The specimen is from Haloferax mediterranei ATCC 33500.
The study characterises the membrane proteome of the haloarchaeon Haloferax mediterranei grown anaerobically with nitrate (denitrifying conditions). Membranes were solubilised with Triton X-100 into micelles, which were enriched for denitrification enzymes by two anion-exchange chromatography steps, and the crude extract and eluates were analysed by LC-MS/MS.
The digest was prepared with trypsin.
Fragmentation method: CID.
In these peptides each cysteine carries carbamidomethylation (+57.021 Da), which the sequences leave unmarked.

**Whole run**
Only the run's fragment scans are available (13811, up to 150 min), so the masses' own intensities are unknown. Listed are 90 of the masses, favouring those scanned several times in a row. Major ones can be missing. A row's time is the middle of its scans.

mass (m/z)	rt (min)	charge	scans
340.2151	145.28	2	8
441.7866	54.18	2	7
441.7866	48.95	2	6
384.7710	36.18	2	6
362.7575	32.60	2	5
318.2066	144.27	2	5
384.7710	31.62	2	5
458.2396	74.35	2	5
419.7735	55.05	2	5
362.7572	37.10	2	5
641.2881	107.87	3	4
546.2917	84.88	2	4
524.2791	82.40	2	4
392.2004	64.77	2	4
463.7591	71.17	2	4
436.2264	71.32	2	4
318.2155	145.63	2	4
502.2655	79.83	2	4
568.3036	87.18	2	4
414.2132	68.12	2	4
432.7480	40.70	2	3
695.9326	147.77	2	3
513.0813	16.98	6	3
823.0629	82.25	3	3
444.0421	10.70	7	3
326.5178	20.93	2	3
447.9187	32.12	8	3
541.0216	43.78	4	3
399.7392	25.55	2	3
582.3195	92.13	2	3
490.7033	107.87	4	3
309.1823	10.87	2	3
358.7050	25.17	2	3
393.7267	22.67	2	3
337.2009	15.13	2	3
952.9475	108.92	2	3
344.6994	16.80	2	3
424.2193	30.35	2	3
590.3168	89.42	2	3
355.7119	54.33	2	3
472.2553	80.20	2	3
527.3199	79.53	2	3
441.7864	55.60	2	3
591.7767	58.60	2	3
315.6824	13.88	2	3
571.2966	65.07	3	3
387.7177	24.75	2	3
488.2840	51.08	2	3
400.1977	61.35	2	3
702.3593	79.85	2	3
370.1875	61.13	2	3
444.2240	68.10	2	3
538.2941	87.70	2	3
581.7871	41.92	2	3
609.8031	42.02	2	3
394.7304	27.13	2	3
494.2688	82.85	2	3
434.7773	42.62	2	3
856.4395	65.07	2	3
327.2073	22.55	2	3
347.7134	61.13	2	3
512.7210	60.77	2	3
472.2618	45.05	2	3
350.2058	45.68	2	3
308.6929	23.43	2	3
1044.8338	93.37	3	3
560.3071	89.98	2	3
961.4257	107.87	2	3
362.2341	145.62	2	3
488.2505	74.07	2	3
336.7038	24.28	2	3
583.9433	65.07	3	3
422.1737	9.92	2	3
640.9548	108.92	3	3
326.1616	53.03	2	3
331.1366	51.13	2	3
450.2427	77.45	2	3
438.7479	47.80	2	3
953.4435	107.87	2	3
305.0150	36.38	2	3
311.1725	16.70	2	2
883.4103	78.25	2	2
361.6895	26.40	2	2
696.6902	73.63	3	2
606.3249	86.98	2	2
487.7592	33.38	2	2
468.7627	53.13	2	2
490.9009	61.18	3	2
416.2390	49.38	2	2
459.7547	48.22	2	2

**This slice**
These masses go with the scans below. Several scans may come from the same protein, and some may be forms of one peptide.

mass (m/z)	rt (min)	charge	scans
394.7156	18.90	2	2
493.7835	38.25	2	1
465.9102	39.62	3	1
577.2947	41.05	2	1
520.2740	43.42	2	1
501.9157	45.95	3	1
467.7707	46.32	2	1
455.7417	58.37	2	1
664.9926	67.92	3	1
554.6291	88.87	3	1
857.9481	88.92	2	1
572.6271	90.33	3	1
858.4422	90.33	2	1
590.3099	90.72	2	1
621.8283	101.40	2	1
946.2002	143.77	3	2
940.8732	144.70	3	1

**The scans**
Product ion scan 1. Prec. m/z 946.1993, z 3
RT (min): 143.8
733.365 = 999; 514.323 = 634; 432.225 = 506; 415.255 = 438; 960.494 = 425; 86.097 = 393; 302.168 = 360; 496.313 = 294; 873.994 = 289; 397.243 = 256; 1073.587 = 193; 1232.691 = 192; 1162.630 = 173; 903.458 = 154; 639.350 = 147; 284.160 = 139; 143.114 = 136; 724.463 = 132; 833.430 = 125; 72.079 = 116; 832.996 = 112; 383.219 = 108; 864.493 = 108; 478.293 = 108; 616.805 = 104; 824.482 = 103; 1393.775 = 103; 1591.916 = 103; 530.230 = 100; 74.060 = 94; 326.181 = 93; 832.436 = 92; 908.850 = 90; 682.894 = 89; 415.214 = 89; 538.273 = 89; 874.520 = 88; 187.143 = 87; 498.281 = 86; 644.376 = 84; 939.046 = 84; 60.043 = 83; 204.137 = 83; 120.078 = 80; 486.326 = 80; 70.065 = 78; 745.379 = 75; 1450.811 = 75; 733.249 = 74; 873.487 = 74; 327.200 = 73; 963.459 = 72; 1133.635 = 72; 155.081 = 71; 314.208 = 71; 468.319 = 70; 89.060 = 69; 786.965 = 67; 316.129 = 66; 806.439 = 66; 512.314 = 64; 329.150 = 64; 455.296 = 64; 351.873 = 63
Candidate peptides: {"SITIVPLPM(+15.99)ALAGIGLTVLGAVPGFPMGK": "90%"}
Source protein: Complex I NDUFA9 subunit family protein (HFX_2262, I3R6U0)
Peak assignments:
74.060 y1²⁺
204.137 y2
432.225 y4
733.365 y7
832.436 y8
903.458 y9
960.494 y10
1073.587 y11
302.168 b3
415.255 b4
514.323 b5
724.463 b7
1450.811 b15
284.160 b3-H2O
397.243 b4-H2O
496.313 b5-H2O
60.043 a1
486.326 a5
155.081 PG internal
314.208 TIV internal
316.129 PM(+15.99)A internal
639.350 PLPM(+15.99)AL internal
70.065 imm. P
72.079 imm. V
86.097 imm. L/I
120.078 imm. F

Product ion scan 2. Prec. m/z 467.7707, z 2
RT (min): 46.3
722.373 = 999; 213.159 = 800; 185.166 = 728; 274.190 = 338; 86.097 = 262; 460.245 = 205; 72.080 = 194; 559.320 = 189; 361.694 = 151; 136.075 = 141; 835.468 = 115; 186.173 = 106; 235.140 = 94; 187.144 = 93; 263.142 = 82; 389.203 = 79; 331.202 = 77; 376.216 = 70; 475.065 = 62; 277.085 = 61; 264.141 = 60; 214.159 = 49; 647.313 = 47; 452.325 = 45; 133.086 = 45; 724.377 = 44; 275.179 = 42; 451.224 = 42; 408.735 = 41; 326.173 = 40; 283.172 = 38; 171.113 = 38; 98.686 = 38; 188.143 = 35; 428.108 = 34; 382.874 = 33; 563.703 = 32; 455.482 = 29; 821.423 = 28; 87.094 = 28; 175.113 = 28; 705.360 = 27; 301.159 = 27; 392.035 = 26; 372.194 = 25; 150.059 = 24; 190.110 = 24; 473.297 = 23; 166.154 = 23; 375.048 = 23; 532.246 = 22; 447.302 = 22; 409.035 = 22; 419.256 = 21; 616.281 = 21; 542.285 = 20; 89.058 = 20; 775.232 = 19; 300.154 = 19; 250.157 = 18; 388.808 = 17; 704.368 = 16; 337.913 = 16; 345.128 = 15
Candidate peptides: {"VLYVADVR": "99%"}
Source protein: Stress response protein (usp, I3R3W1)
Peak assignments:
274.190 y2
460.245 y4
559.320 y5
722.373 y6
361.694 y6²⁺
835.468 y7
213.159 b2
376.216 b3
372.194 y3-NH3
542.285 y5-NH3
704.368 y6-H2O
705.360 y6-NH3
185.166 a2
171.113 VA internal
72.080 imm. V
86.097 imm. L/I
136.075 imm. Y

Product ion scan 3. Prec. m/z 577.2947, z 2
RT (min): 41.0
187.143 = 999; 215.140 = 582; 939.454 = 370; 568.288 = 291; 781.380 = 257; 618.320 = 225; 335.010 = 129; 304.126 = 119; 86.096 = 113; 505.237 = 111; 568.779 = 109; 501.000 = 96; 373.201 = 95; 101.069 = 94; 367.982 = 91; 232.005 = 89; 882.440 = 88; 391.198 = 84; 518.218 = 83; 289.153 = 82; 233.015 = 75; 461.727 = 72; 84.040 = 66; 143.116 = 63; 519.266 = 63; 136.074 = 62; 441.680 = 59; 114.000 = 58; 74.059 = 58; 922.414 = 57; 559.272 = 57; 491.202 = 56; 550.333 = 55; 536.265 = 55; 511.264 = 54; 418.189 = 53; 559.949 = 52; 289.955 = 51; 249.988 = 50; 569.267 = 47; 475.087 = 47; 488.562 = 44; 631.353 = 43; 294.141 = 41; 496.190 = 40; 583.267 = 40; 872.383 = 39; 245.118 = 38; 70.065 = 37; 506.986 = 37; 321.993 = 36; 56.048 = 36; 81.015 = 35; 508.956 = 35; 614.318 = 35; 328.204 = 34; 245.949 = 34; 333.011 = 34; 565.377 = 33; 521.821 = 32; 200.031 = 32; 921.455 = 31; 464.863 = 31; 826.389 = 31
Candidate peptides: {"TLGTYLSERN": "99%"}
Source protein: Complex I NDUFA9 subunit family protein (HFX_2262, I3R6U0)
Peak assignments:
505.237 y4
618.320 y5
781.380 y6
391.198 y6²⁺
882.440 y7
939.454 y8
215.140 b2
373.201 b4
536.265 b5
511.264 b9²⁺
921.455 y8-H2O
922.414 y8-NH3
631.353 b6-H2O
74.059 a1
187.143 a2
568.288 p-H2O²⁺
568.779 p-NH3²⁺
86.096 imm. L/I
136.074 imm. Y

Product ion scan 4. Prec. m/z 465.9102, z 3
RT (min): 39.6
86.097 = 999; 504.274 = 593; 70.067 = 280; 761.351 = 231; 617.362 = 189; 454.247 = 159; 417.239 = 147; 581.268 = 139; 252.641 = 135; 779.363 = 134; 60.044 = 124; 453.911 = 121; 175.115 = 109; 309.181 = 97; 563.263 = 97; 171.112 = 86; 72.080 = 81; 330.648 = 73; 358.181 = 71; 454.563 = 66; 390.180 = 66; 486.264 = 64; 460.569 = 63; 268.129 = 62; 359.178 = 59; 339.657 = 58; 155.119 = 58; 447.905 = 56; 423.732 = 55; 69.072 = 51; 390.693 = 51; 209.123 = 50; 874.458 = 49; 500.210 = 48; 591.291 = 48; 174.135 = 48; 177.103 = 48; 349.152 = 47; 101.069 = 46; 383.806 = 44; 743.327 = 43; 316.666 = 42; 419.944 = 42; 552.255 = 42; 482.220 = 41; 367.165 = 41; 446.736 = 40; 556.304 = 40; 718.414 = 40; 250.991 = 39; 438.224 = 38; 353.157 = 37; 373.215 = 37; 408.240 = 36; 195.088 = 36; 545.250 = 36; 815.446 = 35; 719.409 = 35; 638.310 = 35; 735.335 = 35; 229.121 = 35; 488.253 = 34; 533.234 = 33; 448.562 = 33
Candidate peptides: {"EVGHASPTISLER": "99%"}
Source protein: Stress response protein (usp, I3R3W1)
Peak assignments:
175.115 y1
417.239 y3
209.123 y3²⁺
504.274 y4
252.641 y4²⁺
617.362 y5
309.181 y5²⁺
718.414 y6
815.446 y7
408.240 y7²⁺
229.121 b2
581.268 b6
339.657 b7²⁺
779.363 b8
390.180 b8²⁺
446.736 b9²⁺
486.264 y4-H2O
268.129 b3-H2O
563.263 b6-H2O
761.351 b8-H2O
874.458 b9-H2O
195.088 GH internal
353.157 GHAS internal
60.044 imm. S
70.067 imm. P
72.080 imm. V
86.097 imm. L/I

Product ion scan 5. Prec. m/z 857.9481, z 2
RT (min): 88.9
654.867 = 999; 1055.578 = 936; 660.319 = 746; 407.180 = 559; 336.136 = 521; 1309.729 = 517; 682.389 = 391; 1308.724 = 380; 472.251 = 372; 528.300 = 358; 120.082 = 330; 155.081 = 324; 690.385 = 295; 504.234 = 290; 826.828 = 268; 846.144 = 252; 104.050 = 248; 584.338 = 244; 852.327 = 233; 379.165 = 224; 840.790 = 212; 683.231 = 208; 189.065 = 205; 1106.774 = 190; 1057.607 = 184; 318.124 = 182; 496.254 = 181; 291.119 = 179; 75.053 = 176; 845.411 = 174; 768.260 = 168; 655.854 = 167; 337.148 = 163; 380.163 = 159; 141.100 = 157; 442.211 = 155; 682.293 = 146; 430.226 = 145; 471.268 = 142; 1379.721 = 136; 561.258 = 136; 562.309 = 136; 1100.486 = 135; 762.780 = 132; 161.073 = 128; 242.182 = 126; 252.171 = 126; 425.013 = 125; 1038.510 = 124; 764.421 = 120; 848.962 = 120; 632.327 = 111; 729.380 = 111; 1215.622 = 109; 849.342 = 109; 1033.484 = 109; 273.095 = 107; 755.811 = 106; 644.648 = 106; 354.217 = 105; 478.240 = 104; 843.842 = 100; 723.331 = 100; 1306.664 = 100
Candidate peptides: {"GMFAPGVPLYPLPGNGK": "90%"}
Source protein: Complex I NDUFA9 subunit family protein (HFX_2262, I3R6U0)
Peak assignments:
472.251 y5
682.389 y7
1055.578 y10
528.300 y10²⁺
1308.724 y13
654.867 y13²⁺
690.385 y14²⁺
336.136 b3
407.180 b4
504.234 b5
561.258 b6
660.319 b7
318.124 b3-H2O
1379.721 b14-H2O
161.073 a2
632.327 a7
848.962 p-H2O²⁺
155.081 PG internal
104.050 imm. M
120.082 imm. F
1309.729 y13 13C

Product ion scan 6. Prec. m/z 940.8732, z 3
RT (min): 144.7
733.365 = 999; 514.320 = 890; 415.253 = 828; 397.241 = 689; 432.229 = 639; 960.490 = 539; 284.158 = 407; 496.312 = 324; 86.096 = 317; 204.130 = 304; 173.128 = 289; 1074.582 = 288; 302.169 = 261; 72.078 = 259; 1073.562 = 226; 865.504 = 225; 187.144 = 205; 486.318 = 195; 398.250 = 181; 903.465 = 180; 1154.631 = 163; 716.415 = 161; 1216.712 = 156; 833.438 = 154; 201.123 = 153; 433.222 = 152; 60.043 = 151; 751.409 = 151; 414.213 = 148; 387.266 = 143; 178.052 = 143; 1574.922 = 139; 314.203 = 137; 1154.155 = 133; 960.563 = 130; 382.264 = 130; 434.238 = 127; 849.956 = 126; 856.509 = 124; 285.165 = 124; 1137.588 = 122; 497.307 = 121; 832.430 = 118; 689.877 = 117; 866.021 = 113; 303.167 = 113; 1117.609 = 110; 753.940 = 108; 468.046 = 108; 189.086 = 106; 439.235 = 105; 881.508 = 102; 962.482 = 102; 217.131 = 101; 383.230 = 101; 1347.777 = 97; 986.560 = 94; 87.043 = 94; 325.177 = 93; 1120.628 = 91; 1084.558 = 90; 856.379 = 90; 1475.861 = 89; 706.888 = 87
Relative to scan 1, this peptide measures about 15.98 Da lighter. Recurring here: scan 1's b4, b5, y2, y4, y7, y8, y9 and y10.
Candidate peptides: {"SITIVPLPMALAGIGLTVLGAVPGFPMGK": "90%"}
Source protein: Complex I NDUFA9 subunit family protein (HFX_2262, I3R6U0)
Peak assignments:
204.130 y2
432.229 y4
733.365 y7
832.430 y8
903.465 y9
960.490 y10
1073.562 y11
1154.155 y24²⁺
201.123 b2
302.169 b3
415.253 b4
514.320 b5
414.213 y4-H2O
284.158 b3-H2O
397.241 b4-H2O
496.312 b5-H2O
60.043 a1
173.128 a2
314.203 TIV internal
439.235 PLPM internal
72.078 imm. V
86.096 imm. L/I

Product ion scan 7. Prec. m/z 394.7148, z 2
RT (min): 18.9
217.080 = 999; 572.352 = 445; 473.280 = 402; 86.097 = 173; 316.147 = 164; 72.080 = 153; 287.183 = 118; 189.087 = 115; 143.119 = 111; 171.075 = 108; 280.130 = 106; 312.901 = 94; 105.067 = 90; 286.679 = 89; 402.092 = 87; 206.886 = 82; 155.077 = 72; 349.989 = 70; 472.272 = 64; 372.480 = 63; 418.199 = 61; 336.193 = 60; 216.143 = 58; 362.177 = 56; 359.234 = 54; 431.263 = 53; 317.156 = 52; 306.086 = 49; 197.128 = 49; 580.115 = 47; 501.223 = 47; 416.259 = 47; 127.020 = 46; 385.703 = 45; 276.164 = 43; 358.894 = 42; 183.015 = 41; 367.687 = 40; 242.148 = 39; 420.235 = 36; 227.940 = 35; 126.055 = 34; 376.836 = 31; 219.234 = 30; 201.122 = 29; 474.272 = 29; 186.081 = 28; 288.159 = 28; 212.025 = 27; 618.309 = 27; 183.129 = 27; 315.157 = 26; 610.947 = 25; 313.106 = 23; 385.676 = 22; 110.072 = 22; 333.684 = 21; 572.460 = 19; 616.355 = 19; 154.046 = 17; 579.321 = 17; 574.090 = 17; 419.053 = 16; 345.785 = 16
Candidate peptides: {"SEVGGALR": "98%"}
Source protein: UPF0212 protein HFX_1622 (HFX_1622, I3R518)
Peak assignments:
359.234 y3
416.259 y4
473.280 y5
572.352 y6
286.679 y6²⁺
217.080 b2
316.147 b3
501.223 b6
189.087 a2
288.159 a3
385.703 p-H2O²⁺
242.148 GAL internal
72.080 imm. V
86.097 imm. L/I

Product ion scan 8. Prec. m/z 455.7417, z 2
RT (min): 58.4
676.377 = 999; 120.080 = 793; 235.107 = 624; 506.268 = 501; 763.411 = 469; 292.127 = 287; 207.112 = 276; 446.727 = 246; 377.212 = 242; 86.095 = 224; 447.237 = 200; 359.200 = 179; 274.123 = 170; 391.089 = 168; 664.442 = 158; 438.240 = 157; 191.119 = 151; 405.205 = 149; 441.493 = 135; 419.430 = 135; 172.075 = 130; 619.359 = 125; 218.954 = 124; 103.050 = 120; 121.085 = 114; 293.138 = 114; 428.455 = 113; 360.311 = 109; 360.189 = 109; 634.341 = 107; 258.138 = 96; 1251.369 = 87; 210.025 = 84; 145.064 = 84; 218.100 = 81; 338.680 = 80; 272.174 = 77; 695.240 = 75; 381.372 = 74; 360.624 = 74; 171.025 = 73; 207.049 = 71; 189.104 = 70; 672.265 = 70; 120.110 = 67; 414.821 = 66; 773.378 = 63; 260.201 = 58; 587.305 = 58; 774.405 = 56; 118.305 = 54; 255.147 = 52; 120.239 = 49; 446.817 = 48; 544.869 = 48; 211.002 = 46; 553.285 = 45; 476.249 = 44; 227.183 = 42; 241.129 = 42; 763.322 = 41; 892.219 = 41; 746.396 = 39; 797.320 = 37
Candidate peptides: {"FSGLFSPR": "99%"}
Source protein: DUF5518 domain-containing protein (HFX_2526, I3R7J8)
Peak assignments:
272.174 y2
359.200 y3
506.268 y4
619.359 y5
676.377 y6
763.411 y7
235.107 b2
292.127 b3
405.205 b4
255.147 y2-NH3
746.396 y7-NH3
274.123 b3-H2O
207.112 a2
446.727 p-H2O²⁺
447.237 p-NH3²⁺
86.095 imm. L/I
120.080 imm. F

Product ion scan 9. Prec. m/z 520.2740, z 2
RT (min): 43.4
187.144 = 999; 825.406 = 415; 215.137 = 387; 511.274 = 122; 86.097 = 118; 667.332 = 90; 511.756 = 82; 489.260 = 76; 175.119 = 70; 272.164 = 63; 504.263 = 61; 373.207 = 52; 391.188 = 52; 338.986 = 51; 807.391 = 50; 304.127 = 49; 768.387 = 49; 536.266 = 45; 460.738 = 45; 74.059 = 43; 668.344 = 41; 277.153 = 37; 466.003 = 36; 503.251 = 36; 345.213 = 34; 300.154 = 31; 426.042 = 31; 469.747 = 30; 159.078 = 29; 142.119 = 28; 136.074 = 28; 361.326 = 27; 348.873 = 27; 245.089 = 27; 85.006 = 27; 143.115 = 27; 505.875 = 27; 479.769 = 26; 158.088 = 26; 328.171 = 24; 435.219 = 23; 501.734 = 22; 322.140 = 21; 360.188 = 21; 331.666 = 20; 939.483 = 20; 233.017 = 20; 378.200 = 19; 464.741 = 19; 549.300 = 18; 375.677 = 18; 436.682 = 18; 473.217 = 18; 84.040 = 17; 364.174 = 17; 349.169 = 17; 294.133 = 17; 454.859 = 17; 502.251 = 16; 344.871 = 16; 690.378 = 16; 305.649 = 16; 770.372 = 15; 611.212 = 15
Compared with scan 3, this peptide measures about 114.04 Da lighter. Shared peaks include scan 3's b2, b4 and b5. Shifted by that mass: scan 3's y4 to 391.188 (y3 here), y6 to 667.332 (y5 here), y7 to 768.387 (y6 here), y8 to 825.406 (y7 here).
Candidate peptides: {"TLGTYLSER": "99%"}
Source protein: Complex I NDUFA9 subunit family protein (HFX_2262, I3R6U0)
Peak assignments:
175.119 y1
391.188 y3
667.332 y5
768.387 y6
825.406 y7
469.747 y8²⁺
215.137 b2
272.164 b3
373.207 b4
536.266 b5
807.391 y7-H2O
460.738 y8-H2O²⁺
74.059 a1
187.144 a2
345.213 a4
511.274 p-H2O²⁺
511.756 p-NH3²⁺
277.153 YL internal
304.127 GTY-H2O internal
322.140 GTY internal
360.188 TYL-H2O internal
378.200 TYL internal
435.219 LGTY internal
86.097 imm. L/I
136.074 imm. Y

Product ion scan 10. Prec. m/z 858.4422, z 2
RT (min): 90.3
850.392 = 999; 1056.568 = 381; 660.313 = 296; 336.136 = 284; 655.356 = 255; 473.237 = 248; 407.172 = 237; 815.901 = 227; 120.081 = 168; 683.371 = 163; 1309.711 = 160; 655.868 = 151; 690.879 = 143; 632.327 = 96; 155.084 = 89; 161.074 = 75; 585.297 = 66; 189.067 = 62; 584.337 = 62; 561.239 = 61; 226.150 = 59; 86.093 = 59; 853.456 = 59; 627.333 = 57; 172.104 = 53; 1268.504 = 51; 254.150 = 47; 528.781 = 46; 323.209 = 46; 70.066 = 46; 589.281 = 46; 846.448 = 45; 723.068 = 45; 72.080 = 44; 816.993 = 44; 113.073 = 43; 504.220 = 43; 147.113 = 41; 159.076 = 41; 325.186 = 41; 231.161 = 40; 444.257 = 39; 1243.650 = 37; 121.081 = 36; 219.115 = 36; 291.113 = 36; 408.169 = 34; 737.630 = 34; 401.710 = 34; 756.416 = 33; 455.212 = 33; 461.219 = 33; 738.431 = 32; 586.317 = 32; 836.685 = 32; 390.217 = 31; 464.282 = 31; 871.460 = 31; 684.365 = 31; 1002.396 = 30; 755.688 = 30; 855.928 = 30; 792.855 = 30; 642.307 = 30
Against scan 5, the neutral mass is about 0.99 Da heavier. Shared peaks include scan 5's b3, b4 and b7. Shifted by that mass, divided by the ion's charge: that scan's y5 to 473.237, y7 to 683.371, y10 to 1056.568, y10²⁺ to 528.781, y13 to 1309.711.
Candidate peptides: {"GMFAPGVPLYPLPGN(+0.98)GK": "80%", "something unlisted": "20%"}
Source protein: Complex I NDUFA9 subunit family protein (HFX_2262, I3R6U0), if the peptide is right
Peak assignments:
147.113 y1
473.237 y5
586.317 y6
683.371 y7
846.448 y8
1056.568 y10
528.781 y10²⁺
1309.711 y13
655.356 y13²⁺
690.879 y14²⁺
189.067 b2
336.136 b3
407.172 b4
504.220 b5
561.239 b6
660.313 b7
1243.650 b12
642.307 b7-H2O
161.074 a2
254.150 PGV internal
325.186 APGV internal
464.282 PGVPL internal
70.066 imm. P
72.080 imm. V
86.093 imm. L/I
120.081 imm. F

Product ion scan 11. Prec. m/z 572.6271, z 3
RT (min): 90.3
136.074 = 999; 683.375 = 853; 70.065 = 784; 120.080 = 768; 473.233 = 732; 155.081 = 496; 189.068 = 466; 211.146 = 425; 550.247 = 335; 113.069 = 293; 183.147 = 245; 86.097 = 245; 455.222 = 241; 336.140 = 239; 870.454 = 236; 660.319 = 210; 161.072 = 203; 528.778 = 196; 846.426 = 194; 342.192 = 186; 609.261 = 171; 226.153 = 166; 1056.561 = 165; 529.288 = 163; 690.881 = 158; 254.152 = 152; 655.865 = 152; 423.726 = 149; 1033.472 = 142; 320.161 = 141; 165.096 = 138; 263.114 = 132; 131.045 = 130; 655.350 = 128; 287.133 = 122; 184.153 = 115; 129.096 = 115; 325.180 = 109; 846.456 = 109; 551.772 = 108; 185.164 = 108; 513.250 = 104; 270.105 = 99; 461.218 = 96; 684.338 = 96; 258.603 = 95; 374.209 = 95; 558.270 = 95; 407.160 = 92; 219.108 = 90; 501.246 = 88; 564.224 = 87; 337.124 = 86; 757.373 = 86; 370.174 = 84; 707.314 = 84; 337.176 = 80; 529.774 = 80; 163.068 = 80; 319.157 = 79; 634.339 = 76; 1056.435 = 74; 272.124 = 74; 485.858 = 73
Compared with scan 5, the neutral mass is about 0.98 Da heavier. Recurring here: that scan's b3 and b7. Shifted by that mass, divided by the ion's charge: scan 5's y5 to 473.233, y7 to 683.375, y10 to 1056.561, y13²⁺ to 655.350, y14²⁺ to 690.881.
Candidate peptides: {"GMFAPGVPLYPLPGN(+0.98)GK": "90%"}
Source protein: Complex I NDUFA9 subunit family protein (HFX_2262, I3R6U0)
Peak assignments:
319.157 y3
473.233 y5
683.375 y7
342.192 y7²⁺
846.426 y8
423.726 y8²⁺
1056.561 y10
655.350 y13²⁺
690.881 y14²⁺
189.068 b2
336.140 b3
660.319 b7
757.373 b8
870.454 b9
161.072 a2
155.081 PG internal
183.147 PL-CO internal
211.146 PL internal
254.152 PGV internal
374.209 PLY internal
70.065 imm. P
86.097 imm. L/I
120.080 imm. F
136.074 imm. Y

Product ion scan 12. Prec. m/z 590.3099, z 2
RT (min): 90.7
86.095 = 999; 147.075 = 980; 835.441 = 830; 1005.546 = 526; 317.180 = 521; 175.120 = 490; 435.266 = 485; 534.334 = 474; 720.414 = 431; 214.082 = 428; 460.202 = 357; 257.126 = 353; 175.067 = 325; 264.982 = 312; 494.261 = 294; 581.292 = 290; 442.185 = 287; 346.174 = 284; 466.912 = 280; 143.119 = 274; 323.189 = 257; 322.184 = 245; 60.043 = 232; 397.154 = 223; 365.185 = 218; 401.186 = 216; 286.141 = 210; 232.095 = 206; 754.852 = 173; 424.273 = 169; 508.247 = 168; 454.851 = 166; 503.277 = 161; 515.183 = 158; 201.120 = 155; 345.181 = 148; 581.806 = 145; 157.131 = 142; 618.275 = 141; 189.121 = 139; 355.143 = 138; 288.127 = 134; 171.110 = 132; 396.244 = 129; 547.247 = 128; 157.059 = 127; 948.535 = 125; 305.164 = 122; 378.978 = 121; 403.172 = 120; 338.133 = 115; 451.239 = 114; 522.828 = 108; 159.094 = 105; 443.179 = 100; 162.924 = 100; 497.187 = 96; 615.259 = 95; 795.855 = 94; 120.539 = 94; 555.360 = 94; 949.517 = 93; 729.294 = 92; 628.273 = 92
Candidate peptides: {"SSGLDWVIFR": "99%"}
Source protein: Complex I NDUFA9 subunit family protein (HFX_2262, I3R6U0)
Peak assignments:
175.120 y1
322.184 y2
435.266 y3
534.334 y4
720.414 y5
835.441 y6
948.535 y7
1005.546 y8
503.277 y8²⁺
232.095 b3
345.181 b4
460.202 b5
305.164 y2-NH3
157.059 b2-H2O
214.082 b3-H2O
442.185 b5-H2O
628.273 b6-H2O
60.043 a1
147.075 a2
317.180 a4
581.292 p-H2O²⁺
581.806 p-NH3²⁺
143.119 GL-CO internal
171.110 GL internal
86.095 imm. L/I
159.094 imm. W

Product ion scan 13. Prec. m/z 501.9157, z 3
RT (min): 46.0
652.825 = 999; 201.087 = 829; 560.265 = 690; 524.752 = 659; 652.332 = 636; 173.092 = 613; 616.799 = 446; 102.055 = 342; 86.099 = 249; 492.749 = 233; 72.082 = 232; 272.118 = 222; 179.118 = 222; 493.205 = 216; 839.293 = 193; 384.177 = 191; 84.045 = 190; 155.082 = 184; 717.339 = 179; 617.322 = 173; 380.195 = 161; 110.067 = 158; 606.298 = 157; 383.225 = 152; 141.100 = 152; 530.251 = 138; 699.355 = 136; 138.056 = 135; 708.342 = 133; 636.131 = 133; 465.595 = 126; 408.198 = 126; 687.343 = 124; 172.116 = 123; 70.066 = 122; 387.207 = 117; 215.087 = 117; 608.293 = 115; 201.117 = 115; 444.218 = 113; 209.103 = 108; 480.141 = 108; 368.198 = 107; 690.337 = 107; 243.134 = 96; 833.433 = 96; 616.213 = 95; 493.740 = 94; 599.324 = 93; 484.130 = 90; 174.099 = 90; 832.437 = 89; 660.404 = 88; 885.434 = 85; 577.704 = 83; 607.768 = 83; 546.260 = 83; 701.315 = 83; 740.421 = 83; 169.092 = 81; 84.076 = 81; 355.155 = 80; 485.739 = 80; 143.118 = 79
Candidate peptides: {"AEALAYAHAIGCTR": "90%"}
Source protein: Ketol-acid reductoisomerase (NADP(+)) (ilvC, M0J973)
Peak assignments:
606.298 y5
885.434 y8
524.752 y9²⁺
560.265 y10²⁺
652.332 y12²⁺
201.087 b2
690.337 b7
608.293 y11-NH3²⁺
708.342 y13-NH3²⁺
173.092 a2
84.045 imm. E-H2O
102.055 imm. E

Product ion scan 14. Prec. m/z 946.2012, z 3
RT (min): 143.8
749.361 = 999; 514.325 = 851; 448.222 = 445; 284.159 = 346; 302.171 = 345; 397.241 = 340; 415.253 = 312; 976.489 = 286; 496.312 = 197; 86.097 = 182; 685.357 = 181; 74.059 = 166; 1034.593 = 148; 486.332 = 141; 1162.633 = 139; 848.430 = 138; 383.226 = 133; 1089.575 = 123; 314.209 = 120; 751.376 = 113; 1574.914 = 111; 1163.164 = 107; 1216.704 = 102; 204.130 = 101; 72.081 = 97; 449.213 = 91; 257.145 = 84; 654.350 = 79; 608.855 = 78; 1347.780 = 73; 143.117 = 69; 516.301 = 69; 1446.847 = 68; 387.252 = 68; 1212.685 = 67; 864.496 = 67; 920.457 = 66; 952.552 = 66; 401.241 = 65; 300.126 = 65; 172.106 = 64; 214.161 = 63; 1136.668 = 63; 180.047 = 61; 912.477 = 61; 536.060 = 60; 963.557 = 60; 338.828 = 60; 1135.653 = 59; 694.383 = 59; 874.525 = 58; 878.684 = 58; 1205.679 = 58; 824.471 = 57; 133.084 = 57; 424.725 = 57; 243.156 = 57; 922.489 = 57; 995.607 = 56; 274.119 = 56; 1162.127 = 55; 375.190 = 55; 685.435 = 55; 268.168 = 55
The same precursor as scan 1 and at about the same time. A modification may sit on another residue here, which would move the fragments between the two sites. Shared peaks include that scan's b3, b4, b5 and y1²⁺.
Candidate peptides: {"SITIVPLPMALAGIGLTVLGAVPGFPM(+15.99)GK": "90%"}
Source protein: Complex I NDUFA9 subunit family protein (HFX_2262, I3R6U0)
Peak assignments:
74.059 y1²⁺
448.222 y4
749.361 y7
375.190 y7²⁺
848.430 y8
424.725 y8²⁺
976.489 y10
1089.575 y11
1162.127 y24²⁺
302.171 b3
415.253 b4
514.325 b5
952.552 b9
1136.668 b11
284.159 b3-H2O
397.241 b4-H2O
496.312 b5-H2O
314.209 TIV internal
72.081 imm. V
86.097 imm. L/I
1162.633 y24²⁺ 13C

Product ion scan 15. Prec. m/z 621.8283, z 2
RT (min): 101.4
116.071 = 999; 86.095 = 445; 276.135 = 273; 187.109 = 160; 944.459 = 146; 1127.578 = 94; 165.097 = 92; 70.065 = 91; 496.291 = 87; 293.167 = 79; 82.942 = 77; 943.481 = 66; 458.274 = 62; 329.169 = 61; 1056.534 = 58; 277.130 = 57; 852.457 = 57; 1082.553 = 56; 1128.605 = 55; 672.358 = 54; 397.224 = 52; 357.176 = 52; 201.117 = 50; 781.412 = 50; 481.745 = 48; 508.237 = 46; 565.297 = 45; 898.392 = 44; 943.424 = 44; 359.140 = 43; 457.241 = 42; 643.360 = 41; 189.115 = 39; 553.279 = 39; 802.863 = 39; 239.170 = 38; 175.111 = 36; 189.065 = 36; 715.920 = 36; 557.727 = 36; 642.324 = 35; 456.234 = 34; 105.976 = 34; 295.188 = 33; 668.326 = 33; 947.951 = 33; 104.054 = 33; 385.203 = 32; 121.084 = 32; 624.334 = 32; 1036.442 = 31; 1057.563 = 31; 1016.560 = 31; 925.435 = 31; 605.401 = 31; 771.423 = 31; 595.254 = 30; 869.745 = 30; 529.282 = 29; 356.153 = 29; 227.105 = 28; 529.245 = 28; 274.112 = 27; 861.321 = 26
Candidate peptides: {"FQPIWVGDLAP": "99%"}
Source protein: Complex I NDUFA9 subunit family protein (HFX_2262, I3R6U0)
Peak assignments:
116.071 y1
187.109 y2
276.135 b2
672.358 b5
771.423 b6
943.481 b8
1056.534 b9
1127.578 b10
852.457 y8-H2O
357.176 GDLA internal
397.224 PIW internal
496.291 PIWV internal
70.065 imm. P
86.095 imm. L/I

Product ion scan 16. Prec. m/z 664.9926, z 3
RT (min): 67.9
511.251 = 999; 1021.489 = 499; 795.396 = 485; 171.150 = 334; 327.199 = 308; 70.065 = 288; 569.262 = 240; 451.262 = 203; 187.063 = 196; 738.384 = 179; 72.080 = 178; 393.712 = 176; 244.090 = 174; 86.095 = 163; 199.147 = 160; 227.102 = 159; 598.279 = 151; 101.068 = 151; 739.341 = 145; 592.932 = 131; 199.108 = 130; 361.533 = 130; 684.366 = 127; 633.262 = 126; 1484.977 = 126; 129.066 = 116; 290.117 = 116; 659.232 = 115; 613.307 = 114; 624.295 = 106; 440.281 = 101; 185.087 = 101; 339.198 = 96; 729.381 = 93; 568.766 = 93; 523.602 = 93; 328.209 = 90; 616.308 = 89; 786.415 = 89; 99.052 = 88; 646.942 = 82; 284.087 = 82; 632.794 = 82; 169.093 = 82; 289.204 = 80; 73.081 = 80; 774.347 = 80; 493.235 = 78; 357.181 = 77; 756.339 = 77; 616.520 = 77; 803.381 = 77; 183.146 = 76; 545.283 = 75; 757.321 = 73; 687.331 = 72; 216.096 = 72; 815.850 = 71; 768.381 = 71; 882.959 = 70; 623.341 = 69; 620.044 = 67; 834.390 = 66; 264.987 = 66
Candidate peptides: {"VVQMSALGADPEGDTAYIR": "99%"}
Source protein: Complex I NDUFA9 subunit family protein (HFX_2262, I3R6U0)
Peak assignments:
451.262 y3
623.341 y5
738.384 y6
795.396 y7
1021.489 y9
511.251 y9²⁺
568.766 y10²⁺
632.794 y12²⁺
768.381 y15²⁺
199.147 b2
327.199 b3
545.283 b5
616.308 b6
786.415 b8
171.150 a2
129.066 GA internal
199.108 PE-CO internal
227.102 PE internal
244.090 GAD internal
290.117 MSA internal
70.065 imm. P
72.080 imm. V
86.095 imm. L/I

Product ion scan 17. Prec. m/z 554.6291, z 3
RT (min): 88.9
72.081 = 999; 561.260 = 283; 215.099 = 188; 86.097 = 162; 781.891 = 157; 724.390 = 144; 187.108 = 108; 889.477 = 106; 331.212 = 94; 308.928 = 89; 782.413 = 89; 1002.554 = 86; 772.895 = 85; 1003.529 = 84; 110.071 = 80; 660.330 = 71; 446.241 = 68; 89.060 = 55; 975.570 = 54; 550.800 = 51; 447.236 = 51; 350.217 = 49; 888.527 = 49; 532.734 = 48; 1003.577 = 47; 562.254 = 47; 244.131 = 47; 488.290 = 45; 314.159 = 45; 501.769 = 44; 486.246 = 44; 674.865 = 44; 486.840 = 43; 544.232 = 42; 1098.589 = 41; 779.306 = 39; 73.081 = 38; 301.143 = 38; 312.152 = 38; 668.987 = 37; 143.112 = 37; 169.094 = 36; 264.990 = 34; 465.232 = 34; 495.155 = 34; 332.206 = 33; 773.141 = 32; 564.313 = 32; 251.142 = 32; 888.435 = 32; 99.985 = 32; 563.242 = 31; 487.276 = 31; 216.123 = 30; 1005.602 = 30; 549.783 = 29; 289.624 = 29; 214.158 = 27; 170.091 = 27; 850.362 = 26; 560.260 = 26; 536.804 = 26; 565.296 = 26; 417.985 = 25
Candidate peptides: {"VDVLHPLDLVDDVGR": "99%"}
Source protein: Phenylalanine--tRNA ligase beta subunit (pheT, I3R8P4)
Peak assignments:
331.212 y3
446.241 y4
561.260 y5
660.330 y6
888.435 y8
1098.589 y10
549.783 y10²⁺
674.865 y12²⁺
724.390 y13²⁺
215.099 b2
564.313 b5
889.477 b8
1002.554 b9
544.232 y5-NH3
772.895 y14-H2O²⁺
187.108 a2
350.217 VLH internal
72.081 imm. V
86.097 imm. L/I
110.071 imm. H

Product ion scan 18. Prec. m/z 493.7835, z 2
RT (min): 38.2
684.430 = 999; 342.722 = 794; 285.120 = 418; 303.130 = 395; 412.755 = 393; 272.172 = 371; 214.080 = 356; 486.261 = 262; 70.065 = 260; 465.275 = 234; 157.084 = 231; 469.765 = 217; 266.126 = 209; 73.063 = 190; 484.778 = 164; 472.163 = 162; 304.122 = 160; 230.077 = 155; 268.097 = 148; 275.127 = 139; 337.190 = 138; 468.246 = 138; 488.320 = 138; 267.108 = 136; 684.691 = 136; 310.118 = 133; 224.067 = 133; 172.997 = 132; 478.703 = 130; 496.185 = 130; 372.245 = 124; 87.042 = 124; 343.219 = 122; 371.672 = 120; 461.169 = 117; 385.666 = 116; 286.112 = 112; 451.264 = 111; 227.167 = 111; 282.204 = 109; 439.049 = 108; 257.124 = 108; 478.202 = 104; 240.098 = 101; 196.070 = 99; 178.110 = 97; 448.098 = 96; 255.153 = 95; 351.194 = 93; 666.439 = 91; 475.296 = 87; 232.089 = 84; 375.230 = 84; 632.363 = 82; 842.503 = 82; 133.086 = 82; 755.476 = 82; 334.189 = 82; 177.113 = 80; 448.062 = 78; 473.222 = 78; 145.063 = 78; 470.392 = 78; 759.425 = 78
Candidate peptides: {"GSSAPVLTVR": "99%"}
Source protein: Stress response protein (usp, I3R3W1)
Peak assignments:
375.230 y3
488.320 y4
684.430 y6
342.722 y6²⁺
755.476 y7
842.503 y8
465.275 y9²⁺
145.063 b2
232.089 b3
303.130 b4
666.439 y6-H2O
412.755 y8-H2O²⁺
214.080 b3-H2O
285.120 b4-H2O
484.778 p-H2O²⁺
70.065 imm. P

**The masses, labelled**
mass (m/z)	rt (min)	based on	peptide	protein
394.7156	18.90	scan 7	SEVGGALR	UPF0212 protein HFX_1622 (I3R518)
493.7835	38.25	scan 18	GSSAPVLTVR	usp
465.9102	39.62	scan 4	EVGHASPTISLER	usp
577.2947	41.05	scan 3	TLGTYLSERN	Complex I NDUFA9 subunit family protein (I3R6U0)
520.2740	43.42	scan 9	TLGTYLSER	Complex I NDUFA9 subunit family protein (I3R6U0)
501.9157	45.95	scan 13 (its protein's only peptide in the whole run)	AEALAYAHAIGCTR	ilvC (rests on one peptide)
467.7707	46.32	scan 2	VLYVADVR	usp
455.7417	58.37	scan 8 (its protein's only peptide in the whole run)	FSGLFSPR	DUF5518 domain-containing protein (I3R7J8) (rests on one peptide)
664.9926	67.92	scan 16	VVQMSALGADPEGDTAYIR	Complex I NDUFA9 subunit family protein (I3R6U0)
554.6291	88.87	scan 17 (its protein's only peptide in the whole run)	VDVLHPLDLVDDVGR	pheT (rests on one peptide)
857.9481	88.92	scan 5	GMFAPGVPLYPLPGNGK	Complex I NDUFA9 subunit family protein (I3R6U0)
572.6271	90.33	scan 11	GMFAPGVPLYPLPGN(+0.98)GK	Complex I NDUFA9 subunit family protein (I3R6U0)
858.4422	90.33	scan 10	GMFAPGVPLYPLPGN(+0.98)GK (uncertain)	Complex I NDUFA9 subunit family protein (I3R6U0), if the peptide is right
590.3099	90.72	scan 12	SSGLDWVIFR	Complex I NDUFA9 subunit family protein (I3R6U0)
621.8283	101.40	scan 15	FQPIWVGDLAP	Complex I NDUFA9 subunit family protein (I3R6U0)
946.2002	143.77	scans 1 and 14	SITIVPLPMALAGIGLTVLGAVPGFPM(+15.99)GK	Complex I NDUFA9 subunit family protein (I3R6U0)
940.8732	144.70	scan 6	SITIVPLPMALAGIGLTVLGAVPGFPMGK	Complex I NDUFA9 subunit family protein (I3R6U0)

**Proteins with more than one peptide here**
- Scans 1, 3, 5, 6, 9, 11, 12, 14, 15 and 16: 7 peptides of Complex I NDUFA9 subunit family protein (HFX_2262, I3R6U0). These scans cover residues 108-126, 137-146, 166-182, 185-195, 235-263 and 292-301 of its 301 residues. Scan 10 may belong here too.
- Scans 2, 4 and 18: 3 peptides of Stress response protein (usp, I3R3W1). These scans cover residues 35-55 and 132-141 of its 145 residues.